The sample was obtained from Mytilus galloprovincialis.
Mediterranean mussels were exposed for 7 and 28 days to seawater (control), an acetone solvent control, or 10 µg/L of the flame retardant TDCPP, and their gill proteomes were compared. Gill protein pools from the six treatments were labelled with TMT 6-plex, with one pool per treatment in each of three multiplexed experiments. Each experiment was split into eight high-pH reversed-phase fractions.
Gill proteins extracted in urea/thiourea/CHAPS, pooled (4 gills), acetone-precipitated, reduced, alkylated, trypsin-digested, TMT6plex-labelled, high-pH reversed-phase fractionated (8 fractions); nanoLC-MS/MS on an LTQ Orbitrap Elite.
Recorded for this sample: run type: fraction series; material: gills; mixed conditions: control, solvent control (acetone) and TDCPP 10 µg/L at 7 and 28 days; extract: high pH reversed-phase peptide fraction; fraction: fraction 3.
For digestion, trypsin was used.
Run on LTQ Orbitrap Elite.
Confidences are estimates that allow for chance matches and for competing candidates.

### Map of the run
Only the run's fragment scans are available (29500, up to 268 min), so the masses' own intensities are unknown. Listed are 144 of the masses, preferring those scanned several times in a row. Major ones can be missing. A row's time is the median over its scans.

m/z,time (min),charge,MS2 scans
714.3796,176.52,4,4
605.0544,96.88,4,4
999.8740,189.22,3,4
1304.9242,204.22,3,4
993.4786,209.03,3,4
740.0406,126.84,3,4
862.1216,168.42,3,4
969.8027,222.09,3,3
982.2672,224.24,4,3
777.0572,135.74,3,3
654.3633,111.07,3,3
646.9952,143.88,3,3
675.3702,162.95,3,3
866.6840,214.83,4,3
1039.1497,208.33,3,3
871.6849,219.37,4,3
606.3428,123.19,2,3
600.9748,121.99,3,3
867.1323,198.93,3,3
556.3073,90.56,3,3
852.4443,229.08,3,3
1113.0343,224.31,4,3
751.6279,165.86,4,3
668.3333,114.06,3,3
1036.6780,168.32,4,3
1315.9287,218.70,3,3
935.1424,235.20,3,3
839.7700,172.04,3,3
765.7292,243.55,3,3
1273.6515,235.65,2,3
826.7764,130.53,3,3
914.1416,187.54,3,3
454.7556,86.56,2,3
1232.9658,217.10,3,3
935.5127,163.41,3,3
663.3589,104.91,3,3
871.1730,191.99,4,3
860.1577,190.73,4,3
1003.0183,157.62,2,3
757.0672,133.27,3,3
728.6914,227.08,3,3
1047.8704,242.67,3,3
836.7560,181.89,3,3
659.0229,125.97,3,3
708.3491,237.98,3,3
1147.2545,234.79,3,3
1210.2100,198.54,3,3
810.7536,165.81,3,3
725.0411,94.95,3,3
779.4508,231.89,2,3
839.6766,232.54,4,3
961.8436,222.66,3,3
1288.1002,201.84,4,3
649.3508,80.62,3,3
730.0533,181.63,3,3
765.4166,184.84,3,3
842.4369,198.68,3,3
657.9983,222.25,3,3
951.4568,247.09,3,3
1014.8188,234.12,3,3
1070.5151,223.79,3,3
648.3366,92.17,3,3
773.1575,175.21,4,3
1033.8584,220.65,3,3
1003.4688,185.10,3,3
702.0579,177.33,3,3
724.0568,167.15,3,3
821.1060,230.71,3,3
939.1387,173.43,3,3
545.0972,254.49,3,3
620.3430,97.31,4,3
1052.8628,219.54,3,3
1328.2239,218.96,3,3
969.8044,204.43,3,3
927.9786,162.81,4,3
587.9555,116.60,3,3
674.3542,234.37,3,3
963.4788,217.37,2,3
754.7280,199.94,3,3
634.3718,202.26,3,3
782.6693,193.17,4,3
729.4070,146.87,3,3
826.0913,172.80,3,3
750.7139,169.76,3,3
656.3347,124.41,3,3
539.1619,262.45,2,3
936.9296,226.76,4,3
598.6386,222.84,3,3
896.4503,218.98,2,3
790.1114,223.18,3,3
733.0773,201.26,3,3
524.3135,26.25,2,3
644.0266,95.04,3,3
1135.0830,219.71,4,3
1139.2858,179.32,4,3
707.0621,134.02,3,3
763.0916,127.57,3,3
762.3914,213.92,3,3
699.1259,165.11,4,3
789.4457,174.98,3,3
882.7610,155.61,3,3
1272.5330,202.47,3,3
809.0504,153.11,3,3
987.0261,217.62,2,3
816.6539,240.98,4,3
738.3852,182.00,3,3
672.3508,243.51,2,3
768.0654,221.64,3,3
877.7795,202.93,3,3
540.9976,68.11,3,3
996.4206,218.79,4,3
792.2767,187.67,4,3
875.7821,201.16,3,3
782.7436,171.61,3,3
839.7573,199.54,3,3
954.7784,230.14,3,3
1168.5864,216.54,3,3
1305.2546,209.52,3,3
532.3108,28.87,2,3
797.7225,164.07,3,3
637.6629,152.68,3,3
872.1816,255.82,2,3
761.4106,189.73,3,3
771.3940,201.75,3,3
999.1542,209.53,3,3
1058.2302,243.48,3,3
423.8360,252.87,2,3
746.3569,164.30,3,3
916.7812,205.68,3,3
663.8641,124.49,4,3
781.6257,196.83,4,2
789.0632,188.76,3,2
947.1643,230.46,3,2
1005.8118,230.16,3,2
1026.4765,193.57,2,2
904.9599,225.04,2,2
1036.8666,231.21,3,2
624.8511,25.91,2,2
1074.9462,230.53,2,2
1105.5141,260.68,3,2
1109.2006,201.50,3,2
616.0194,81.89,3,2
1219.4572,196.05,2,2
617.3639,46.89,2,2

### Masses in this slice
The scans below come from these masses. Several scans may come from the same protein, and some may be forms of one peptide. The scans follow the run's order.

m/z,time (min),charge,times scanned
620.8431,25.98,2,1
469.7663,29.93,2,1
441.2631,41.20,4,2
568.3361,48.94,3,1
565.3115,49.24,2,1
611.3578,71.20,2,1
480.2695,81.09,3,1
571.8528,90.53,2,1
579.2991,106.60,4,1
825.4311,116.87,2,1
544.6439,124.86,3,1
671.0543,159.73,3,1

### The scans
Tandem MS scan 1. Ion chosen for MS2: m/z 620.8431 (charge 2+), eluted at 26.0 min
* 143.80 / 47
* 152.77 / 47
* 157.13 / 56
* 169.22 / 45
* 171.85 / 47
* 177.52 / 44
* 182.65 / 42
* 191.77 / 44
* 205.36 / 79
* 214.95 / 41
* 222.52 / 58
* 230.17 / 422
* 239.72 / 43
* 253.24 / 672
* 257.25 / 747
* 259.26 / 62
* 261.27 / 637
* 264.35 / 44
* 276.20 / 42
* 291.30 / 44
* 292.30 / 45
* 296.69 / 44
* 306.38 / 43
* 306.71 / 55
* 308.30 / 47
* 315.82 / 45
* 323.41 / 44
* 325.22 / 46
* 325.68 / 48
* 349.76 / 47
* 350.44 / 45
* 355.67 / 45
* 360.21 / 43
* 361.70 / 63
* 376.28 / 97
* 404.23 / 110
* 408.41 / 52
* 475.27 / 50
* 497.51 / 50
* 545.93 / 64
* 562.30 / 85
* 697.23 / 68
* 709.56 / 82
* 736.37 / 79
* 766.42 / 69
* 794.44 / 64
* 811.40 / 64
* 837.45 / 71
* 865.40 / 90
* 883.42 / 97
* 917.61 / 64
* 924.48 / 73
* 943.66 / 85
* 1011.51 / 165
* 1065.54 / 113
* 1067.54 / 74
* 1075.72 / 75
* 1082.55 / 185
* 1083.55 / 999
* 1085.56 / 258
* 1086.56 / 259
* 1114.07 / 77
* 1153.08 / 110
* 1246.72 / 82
Best hit: [TMT6plex]-SSASSSEK[TMT6plex], 90%
Protein: 5'-(N(7)-methylguanosine 5'-triphospho)-[mRNA] hydrolase (A0A126Q9D1)
Marked peaks: y(1) at 376.28 | y(5) at 766.42 | y(6) at 837.45 | y(7) at 924.48 | b(2) at 404.23 | b(3) at 475.27 | b(4) at 562.30 | b(6) at 736.37 | b(7) at 865.40 | whole tag at 230.17

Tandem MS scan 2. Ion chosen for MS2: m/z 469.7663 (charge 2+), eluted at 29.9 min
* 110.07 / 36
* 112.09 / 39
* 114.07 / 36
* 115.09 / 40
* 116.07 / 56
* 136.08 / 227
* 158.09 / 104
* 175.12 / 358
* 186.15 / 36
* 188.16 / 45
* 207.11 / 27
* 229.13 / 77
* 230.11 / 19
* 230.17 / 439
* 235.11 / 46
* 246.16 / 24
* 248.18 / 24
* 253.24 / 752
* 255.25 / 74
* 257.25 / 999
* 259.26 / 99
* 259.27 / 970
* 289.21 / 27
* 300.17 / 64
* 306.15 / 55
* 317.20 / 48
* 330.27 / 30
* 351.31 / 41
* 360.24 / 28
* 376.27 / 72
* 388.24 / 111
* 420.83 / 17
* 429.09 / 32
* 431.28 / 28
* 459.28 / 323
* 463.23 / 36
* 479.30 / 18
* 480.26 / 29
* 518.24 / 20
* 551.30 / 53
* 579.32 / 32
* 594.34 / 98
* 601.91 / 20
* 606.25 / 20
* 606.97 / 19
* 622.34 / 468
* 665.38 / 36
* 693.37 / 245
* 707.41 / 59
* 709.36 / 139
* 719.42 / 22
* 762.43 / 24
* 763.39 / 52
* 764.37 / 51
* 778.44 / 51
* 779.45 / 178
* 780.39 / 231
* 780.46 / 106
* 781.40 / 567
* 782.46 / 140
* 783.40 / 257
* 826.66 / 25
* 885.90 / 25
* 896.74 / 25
Best hit: [TMT6plex]-SAAYAAR, 99%
Protein: S-adenosylmethionine synthase (MGAL_10B001377, A0A8B6BFG4)
Marked peaks: y(1) at 175.12 | y(2) at 246.16 | y(4) at 480.26 | y(5) at 551.30 | b(1) at 317.20 | b(2) at 388.24 | b(3) at 459.28 | b(4) at 622.34 | b(5) at 693.37 | y(1)-NH3 at 158.09 | y(2)-NH3 at 229.13 | y(3)-NH3 at 300.17 | y(4)-NH3 at 463.23 | a(1) at 289.21 | a(2) at 360.24 | a(3) at 431.28 | a(4) at 594.34 | a(5) at 665.38 | int(AAY) at 306.15 | imm R-NH3 at 112.09 | imm Y at 136.08 | whole tag at 230.17

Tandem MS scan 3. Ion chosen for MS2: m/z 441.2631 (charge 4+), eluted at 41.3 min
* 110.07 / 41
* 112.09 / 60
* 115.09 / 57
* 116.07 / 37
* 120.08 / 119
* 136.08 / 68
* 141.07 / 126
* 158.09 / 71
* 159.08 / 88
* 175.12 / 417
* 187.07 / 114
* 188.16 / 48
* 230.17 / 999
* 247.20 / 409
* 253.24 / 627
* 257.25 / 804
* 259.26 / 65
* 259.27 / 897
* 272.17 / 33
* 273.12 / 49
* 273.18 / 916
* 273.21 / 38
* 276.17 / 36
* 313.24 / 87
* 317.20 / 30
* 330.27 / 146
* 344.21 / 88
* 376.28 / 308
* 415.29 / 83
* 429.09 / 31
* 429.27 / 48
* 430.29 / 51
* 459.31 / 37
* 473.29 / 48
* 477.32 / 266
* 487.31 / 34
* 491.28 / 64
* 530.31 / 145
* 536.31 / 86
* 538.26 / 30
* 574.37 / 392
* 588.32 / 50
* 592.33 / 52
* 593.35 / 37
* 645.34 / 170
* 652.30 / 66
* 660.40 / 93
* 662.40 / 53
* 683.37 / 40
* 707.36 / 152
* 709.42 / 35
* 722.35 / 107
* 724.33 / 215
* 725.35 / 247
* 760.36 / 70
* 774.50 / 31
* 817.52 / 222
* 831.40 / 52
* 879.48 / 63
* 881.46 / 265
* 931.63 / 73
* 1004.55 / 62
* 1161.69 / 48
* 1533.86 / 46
Best hit: ADGK[TMT6plex]DDK[TMT6plex]PTK[TMT6plex], 90%
Protein: 60S ribosomal protein L7a (MGAL_10B087486, A0A8B6FKT0)
Marked peaks: y(1) at 376.28 | y(2) at 477.32 | y(3) at 574.37 | y(4) at 931.63 | y(6) at 1161.69 | b(2) at 187.07 | b(6) at 831.40 | y(2)-H2O at 459.31 | a(2) at 159.08 | whole tag at 230.17

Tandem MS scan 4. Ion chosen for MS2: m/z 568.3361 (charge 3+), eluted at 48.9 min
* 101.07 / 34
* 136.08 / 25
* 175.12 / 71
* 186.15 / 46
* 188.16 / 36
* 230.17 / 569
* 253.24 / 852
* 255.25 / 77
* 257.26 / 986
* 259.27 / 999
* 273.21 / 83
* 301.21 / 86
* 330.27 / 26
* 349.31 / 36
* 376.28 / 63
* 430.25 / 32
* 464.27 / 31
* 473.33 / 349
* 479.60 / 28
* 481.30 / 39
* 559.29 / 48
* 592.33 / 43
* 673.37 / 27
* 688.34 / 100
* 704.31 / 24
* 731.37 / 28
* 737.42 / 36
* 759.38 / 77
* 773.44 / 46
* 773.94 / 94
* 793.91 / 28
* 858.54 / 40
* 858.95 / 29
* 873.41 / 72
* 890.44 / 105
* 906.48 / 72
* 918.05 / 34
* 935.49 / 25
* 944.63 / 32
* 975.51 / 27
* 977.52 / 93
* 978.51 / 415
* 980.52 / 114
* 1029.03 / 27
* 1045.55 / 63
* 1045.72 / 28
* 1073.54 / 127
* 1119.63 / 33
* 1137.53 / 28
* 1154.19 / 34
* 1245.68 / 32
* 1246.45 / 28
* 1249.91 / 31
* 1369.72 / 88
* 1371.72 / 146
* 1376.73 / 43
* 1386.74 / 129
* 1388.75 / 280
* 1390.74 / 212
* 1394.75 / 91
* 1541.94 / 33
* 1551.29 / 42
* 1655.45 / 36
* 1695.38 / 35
Best hit: [TMT6plex]-AEEEANK[TMT6plex]PK[TMT6plex], 90%
Protein: 60S ribosomal protein L13 (MGAL_10B004683, A0A8B6C827)
Marked peaks: y(1) at 376.28 | y(2) at 473.33 | y(4) at 944.63 | b(1) at 301.21 | b(2) at 430.25 | b(3) at 559.29 | b(4) at 688.34 | b(5) at 759.38 | b(6) at 873.41 | a(1) at 273.21 | whole tag at 230.17

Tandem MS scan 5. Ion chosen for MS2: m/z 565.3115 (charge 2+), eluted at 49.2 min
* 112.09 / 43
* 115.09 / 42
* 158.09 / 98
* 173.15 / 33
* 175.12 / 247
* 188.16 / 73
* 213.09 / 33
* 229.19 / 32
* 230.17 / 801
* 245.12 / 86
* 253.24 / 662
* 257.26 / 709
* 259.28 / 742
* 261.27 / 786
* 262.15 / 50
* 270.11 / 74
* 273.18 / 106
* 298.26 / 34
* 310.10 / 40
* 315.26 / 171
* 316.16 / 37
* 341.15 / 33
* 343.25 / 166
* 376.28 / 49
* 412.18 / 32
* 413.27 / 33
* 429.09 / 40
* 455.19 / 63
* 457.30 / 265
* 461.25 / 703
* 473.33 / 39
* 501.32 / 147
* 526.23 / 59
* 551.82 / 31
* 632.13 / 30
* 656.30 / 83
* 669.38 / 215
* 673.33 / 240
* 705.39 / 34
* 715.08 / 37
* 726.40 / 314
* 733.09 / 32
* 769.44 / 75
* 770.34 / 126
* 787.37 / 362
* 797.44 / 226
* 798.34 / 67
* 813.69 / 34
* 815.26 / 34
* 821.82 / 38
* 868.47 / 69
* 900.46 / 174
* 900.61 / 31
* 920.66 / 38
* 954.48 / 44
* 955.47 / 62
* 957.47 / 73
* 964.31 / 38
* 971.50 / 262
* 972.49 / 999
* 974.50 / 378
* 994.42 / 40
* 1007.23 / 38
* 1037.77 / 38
Best hit: [TMT6plex]-INPDGAASR, 99%
Protein: Protein scribble (MGAL_10B085492, A0A8B6F0T3)
Marked peaks: y(1) at 175.12 | y(2) at 262.15 | y(5) at 461.25 | y(7) at 673.33 | y(8) at 787.37 | b(1) at 343.25 | b(2) at 457.30 | b(4) at 669.38 | b(5) at 726.40 | b(6) at 797.44 | b(7) at 868.47 | y(1)-NH3 at 158.09 | y(2)-NH3 at 245.12 | y(3)-NH3 at 316.16 | y(7)-NH3 at 656.30 | y(8)-NH3 at 770.34 | a(1) at 315.26 | a(6) at 769.44 | int(PDG) at 270.11 | int(PDGA) at 341.15 | int(PDGAA) at 412.18 | imm R-NH3 at 112.09 | whole tag at 230.17

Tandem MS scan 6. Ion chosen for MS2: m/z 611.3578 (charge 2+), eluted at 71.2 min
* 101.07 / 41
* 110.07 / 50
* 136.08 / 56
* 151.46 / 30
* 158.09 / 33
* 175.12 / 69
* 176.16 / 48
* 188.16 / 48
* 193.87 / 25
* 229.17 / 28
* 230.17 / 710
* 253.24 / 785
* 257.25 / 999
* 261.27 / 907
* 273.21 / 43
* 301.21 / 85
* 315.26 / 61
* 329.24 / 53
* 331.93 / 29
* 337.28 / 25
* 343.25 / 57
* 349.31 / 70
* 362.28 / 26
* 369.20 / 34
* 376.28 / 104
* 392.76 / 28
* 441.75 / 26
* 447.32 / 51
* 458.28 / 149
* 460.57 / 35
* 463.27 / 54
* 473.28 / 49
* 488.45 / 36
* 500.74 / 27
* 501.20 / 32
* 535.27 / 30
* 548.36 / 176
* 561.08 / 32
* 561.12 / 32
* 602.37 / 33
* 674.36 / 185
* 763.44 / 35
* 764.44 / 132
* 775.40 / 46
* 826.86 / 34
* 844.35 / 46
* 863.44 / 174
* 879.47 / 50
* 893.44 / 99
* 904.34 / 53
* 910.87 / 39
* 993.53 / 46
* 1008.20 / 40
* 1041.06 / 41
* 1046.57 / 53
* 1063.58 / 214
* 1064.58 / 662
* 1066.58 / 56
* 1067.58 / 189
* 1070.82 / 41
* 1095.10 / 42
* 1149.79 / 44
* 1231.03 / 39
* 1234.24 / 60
Best hit: [TMT6plex]-IDTDTAK[TMT6plex], 60%
Protein: Protein scribble (MGAL_10B085492, A0A8B6F0T3), if the peptide is right
Marked peaks: y(1) at 376.28 | y(2) at 447.32 | y(3) at 548.36 | y(5) at 764.44 | y(6) at 879.47 | b(1) at 343.25 | b(2) at 458.28 | b(4) at 674.36 | b(5) at 775.40 | a(1) at 315.26 | whole tag at 230.17

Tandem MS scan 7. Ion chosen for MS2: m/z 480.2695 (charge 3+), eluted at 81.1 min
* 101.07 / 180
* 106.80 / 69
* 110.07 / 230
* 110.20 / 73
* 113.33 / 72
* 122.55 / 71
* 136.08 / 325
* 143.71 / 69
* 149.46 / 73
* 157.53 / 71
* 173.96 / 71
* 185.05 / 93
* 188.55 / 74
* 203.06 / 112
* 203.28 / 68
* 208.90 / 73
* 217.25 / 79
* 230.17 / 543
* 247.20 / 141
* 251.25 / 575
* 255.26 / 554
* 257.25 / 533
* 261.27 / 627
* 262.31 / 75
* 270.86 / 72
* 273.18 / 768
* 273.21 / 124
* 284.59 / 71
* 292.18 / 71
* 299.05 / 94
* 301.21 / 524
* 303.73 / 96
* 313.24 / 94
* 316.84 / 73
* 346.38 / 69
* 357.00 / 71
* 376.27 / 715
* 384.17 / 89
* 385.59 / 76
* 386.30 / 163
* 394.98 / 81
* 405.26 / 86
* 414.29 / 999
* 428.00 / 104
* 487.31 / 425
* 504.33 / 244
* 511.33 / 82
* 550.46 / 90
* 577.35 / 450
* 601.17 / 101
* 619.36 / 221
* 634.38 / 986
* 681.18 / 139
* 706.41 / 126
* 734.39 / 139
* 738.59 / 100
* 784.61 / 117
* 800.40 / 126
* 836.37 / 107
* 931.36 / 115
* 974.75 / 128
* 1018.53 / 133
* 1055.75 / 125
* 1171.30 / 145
Best hit: [TMT6plex]-AIYGADDQK[TMT6plex], 99%
Protein: Nucleoside diphosphate kinase homolog 5 (MGAL_10B026190, A0A8B6DBB7)
Marked peaks: y(1) at 376.27 | y(2) at 504.33 | y(3) at 619.36 | y(4) at 734.39 | b(1) at 301.21 | b(2) at 414.29 | b(3) at 577.35 | b(4) at 634.38 | y(2)-NH3 at 487.31 | a(1) at 273.21 | a(2) at 386.30 | imm Q at 101.07 | imm Y at 136.08 | whole tag at 230.17

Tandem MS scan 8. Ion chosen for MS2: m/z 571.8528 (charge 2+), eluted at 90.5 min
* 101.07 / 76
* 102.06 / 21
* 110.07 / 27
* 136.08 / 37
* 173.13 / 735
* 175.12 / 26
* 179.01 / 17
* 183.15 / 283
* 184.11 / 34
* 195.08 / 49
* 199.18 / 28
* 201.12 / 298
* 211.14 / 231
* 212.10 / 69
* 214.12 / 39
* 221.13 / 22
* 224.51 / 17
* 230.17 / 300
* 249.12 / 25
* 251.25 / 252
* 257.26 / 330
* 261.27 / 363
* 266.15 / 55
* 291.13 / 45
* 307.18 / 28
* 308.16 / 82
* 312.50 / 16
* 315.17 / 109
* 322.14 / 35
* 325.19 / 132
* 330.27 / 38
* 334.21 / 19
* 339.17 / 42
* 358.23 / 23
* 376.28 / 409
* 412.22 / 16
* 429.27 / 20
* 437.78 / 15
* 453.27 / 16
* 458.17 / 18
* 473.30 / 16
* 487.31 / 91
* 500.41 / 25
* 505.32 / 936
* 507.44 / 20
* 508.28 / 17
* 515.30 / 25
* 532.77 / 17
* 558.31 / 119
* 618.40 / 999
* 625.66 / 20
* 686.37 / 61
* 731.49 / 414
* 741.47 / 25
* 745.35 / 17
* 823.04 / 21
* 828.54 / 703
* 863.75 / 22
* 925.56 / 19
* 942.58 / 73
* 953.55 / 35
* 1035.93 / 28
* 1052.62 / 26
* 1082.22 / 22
Best hit: TVNPLIEK[TMT6plex], 99%
Protein: 60S ribosomal protein L7a (MGAL_10B087486, A0A8B6FKT0)
Marked peaks: y(1) at 376.28 | y(2) at 505.32 | y(3) at 618.40 | y(4) at 731.49 | y(5) at 828.54 | y(6) at 942.58 | b(2) at 201.12 | b(3) at 315.17 | b(4) at 412.22 | y(2)-H2O at 487.31 | y(6)-NH3 at 925.56 | b(5)-NH3 at 508.28 | a(2) at 173.13 | int(PL-CO) at 183.15 | int(NP-CO) at 184.11 | int(PL) at 211.14 | int(NP) at 212.10 | int(VN) at 214.12 | int(NPL) at 325.19 | int(PLIE) at 453.27 | imm E at 102.06 | whole tag at 230.17

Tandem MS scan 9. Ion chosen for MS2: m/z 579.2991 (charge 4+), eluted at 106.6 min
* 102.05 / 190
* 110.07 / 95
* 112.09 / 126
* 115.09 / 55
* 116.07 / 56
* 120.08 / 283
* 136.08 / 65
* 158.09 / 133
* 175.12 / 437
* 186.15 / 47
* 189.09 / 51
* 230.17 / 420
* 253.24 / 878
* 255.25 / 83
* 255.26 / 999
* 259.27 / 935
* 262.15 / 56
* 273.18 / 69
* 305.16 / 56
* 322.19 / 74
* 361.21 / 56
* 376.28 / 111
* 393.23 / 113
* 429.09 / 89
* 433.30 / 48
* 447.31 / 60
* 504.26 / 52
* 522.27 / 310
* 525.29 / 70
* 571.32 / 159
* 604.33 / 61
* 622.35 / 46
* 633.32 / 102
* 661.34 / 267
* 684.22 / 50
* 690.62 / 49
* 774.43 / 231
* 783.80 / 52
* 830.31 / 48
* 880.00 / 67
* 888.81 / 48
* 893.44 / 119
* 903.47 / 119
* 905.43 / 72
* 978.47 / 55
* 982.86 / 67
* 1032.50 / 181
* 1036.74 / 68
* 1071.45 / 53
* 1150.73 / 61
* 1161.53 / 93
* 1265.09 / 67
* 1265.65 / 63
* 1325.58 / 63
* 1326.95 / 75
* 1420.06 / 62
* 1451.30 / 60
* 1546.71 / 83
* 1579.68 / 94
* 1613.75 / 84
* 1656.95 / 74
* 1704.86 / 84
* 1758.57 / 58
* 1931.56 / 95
Best hit: [TMT6plex]-MK[TMT6plex]DTDSEEELREAFR, 50%; or [TMT6plex]-MK[TMT6plex]DTDSEEEIREAFR, 50%
These differ only by I and L, which have the same mass.
Protein: Sulfhydryl light chain (MGAL_10B062531, A0A8B6FVU8)
Marked peaks, assuming the first: y(1) at 175.12 | y(2) at 322.19 | y(3) at 393.23 | y(4) at 522.27 | b(1) at 361.21 | b(5) 2+ at 525.29 | b(7) at 1265.65 | y(1)-NH3 at 158.09 | y(2)-NH3 at 305.16 | y(4)-H2O at 504.26 | y(5)-NH3 at 661.34 | y(6)-NH3 at 774.43 | y(7)-NH3 at 903.47 | y(8)-NH3 at 1032.50 | y(13)-NH3 at 1579.68 | imm E at 102.05 | imm R-NH3 at 112.09 | imm F at 120.08 | whole tag at 230.17

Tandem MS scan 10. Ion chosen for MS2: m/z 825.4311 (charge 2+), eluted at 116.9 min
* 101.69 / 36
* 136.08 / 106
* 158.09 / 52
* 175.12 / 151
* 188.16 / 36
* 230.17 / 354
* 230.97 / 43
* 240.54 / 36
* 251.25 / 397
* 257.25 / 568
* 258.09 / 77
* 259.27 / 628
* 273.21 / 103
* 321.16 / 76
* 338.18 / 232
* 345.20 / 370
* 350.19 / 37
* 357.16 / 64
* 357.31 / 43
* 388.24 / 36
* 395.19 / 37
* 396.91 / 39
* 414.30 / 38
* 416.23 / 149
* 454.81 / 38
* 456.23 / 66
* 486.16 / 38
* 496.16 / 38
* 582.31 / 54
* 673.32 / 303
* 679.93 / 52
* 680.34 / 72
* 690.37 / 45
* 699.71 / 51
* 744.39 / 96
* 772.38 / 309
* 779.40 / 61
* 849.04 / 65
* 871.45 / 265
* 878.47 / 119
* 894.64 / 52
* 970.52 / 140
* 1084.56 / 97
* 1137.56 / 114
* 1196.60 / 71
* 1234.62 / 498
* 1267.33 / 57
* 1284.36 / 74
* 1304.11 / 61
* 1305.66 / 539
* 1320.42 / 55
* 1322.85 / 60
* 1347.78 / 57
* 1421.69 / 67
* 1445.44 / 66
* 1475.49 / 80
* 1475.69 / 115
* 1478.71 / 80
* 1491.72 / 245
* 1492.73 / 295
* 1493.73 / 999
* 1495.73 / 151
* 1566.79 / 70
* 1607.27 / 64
Best hit: [TMT6plex]-DAPC[Carbamidomethyl]VVVNVEYR, 99%
Protein: Alpha/beta hydrolase fold-3 domain-containing protein (MGAL_10B028443, A0A8B6FEK5)
Marked peaks: y(1) at 175.12 | y(2) at 338.18 | y(5) at 680.34 | y(6) at 779.40 | y(7) at 878.47 | y(9) at 1137.56 | y(10) at 1234.62 | y(11) at 1305.66 | b(1) at 345.20 | b(2) at 416.23 | b(4) at 673.32 | b(5) at 772.38 | b(6) at 871.45 | b(7) at 970.52 | b(8) at 1084.56 | y(1)-NH3 at 158.09 | y(2)-NH3 at 321.16 | a(2) at 388.24 | a(5) at 744.39 | int(PC[Carbamidomethyl]V) at 357.16 | int(PC[Carbamidomethyl]VV) at 456.23 | imm Y at 136.08 | whole tag at 230.17

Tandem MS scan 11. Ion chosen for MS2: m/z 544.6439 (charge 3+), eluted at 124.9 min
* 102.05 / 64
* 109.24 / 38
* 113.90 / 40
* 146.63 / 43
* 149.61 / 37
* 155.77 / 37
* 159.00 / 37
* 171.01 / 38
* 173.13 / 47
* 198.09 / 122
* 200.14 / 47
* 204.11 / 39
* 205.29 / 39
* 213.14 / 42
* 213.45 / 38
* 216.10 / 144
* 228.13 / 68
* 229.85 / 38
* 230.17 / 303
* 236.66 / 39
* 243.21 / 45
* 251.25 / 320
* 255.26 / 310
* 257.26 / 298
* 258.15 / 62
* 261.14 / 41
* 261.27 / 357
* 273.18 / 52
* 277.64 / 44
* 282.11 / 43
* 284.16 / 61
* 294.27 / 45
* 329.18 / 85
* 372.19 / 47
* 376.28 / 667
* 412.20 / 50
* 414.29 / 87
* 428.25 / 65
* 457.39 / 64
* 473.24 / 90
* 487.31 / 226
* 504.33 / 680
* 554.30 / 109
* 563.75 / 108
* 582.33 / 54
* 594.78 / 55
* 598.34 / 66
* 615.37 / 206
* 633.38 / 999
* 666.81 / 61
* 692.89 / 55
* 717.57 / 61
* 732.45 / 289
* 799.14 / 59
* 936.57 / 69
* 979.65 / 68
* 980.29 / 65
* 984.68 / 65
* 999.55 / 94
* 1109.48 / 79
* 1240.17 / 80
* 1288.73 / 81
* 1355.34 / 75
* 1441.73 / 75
Best hit: SGINTVTNLVEQK[TMT6plex], 99%
Protein: 60S ribosomal protein L7a (MGAL_10B087486, A0A8B6FKT0)
Marked peaks: y(1) at 376.28 | y(2) at 504.33 | y(3) at 633.38 | y(4) at 732.45 | b(3) at 258.15 | b(4) at 372.19 | b(5) at 473.24 | b(10) at 999.55 | y(2)-NH3 at 487.31 | y(3)-H2O at 615.37 | b(6)-H2O at 554.30 | int(NT-H2O) at 198.09 | int(IN-CO) at 200.14 | int(NT) at 216.10 | int(IN) at 228.13 | int(INT) at 329.18 | int(INTV) at 428.25 | imm E at 102.05 | whole tag at 230.17

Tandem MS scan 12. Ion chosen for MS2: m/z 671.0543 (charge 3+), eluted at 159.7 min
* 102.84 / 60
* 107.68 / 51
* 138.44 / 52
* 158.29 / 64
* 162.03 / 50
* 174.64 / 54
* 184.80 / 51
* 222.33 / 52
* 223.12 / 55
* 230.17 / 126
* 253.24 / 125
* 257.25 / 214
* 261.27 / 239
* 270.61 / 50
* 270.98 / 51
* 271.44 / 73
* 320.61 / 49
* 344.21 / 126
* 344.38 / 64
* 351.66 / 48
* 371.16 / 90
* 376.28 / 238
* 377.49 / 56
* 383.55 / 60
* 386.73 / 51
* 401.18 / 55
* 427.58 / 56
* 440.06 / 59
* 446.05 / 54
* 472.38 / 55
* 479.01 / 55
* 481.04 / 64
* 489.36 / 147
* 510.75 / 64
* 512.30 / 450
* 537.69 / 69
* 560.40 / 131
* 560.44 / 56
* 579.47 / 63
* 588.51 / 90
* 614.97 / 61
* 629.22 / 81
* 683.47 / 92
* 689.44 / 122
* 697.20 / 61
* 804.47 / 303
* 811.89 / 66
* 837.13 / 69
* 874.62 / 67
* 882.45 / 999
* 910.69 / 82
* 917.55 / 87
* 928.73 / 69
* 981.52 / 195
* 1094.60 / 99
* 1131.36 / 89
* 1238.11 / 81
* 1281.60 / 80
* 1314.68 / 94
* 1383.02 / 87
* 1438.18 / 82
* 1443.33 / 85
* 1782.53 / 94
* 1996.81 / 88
Best hit: [TMT6plex]-NPAPTGDVLLDEALK[TMT6plex], 99%
Protein: Golgi phosphoprotein 3 (MGAL_10B050106, A0A8B6F603)
Marked peaks: y(1) at 376.28 | y(2) at 489.36 | y(3) at 560.40 | y(4) at 689.44 | y(5) at 804.47 | y(6) at 917.55 | b(1) at 344.21 | b(3) at 512.30 | b(7) at 882.45 | b(8) at 981.52 | b(9) at 1094.60 | int(PTGD) at 371.16 | whole tag at 230.17

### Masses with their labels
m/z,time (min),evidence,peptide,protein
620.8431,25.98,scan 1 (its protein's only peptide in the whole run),[TMT6plex]-SSASSSEK[TMT6plex],5'-(N(7)-methylguanosine 5'-triphospho)-[mRNA] hydrolase (A0A126Q9D1) (rests on one peptide)
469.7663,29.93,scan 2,[TMT6plex]-SAAYAAR,S-adenosylmethionine synthase (A0A8B6BFG4)
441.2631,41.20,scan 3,ADGK[TMT6plex]DDK[TMT6plex]PTK[TMT6plex],60S ribosomal protein L7a (A0A8B6FKT0)
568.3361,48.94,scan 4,[TMT6plex]-AEEEANK[TMT6plex]PK[TMT6plex],60S ribosomal protein L13 (A0A8B6C827)
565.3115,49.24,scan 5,[TMT6plex]-INPDGAASR,Protein scribble (A0A8B6F0T3)
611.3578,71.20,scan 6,[TMT6plex]-IDTDTAK[TMT6plex] (uncertain),"Protein scribble (A0A8B6F0T3), if the peptide is right"
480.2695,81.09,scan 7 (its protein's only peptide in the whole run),[TMT6plex]-AIYGADDQK[TMT6plex],Nucleoside diphosphate kinase homolog 5 (A0A8B6DBB7) (rests on one peptide)
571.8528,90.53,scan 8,TVNPLIEK[TMT6plex],60S ribosomal protein L7a (A0A8B6FKT0)
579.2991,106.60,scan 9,[TMT6plex]-MK[TMT6plex]DTDSEEELREAFR (I or L uncertain),Sulfhydryl light chain (A0A8B6FVU8)
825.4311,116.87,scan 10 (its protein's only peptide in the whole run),[TMT6plex]-DAPC[Carbamidomethyl]VVVNVEYR,Alpha/beta hydrolase fold-3 domain-containing protein (A0A8B6FEK5) (rests on one peptide)
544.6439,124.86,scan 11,SGINTVTNLVEQK[TMT6plex],60S ribosomal protein L7a (A0A8B6FKT0)
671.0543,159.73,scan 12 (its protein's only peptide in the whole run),[TMT6plex]-NPAPTGDVLLDEALK[TMT6plex],Golgi phosphoprotein 3 (A0A8B6F603) (rests on one peptide)

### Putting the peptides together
- Scans 3, 8 and 11: 3 peptides of 60S ribosomal protein L7a (MGAL_10B087486, A0A8B6FKT0). These scans cover residues 27-34, 122-131 and 138-150 of its 250 residues.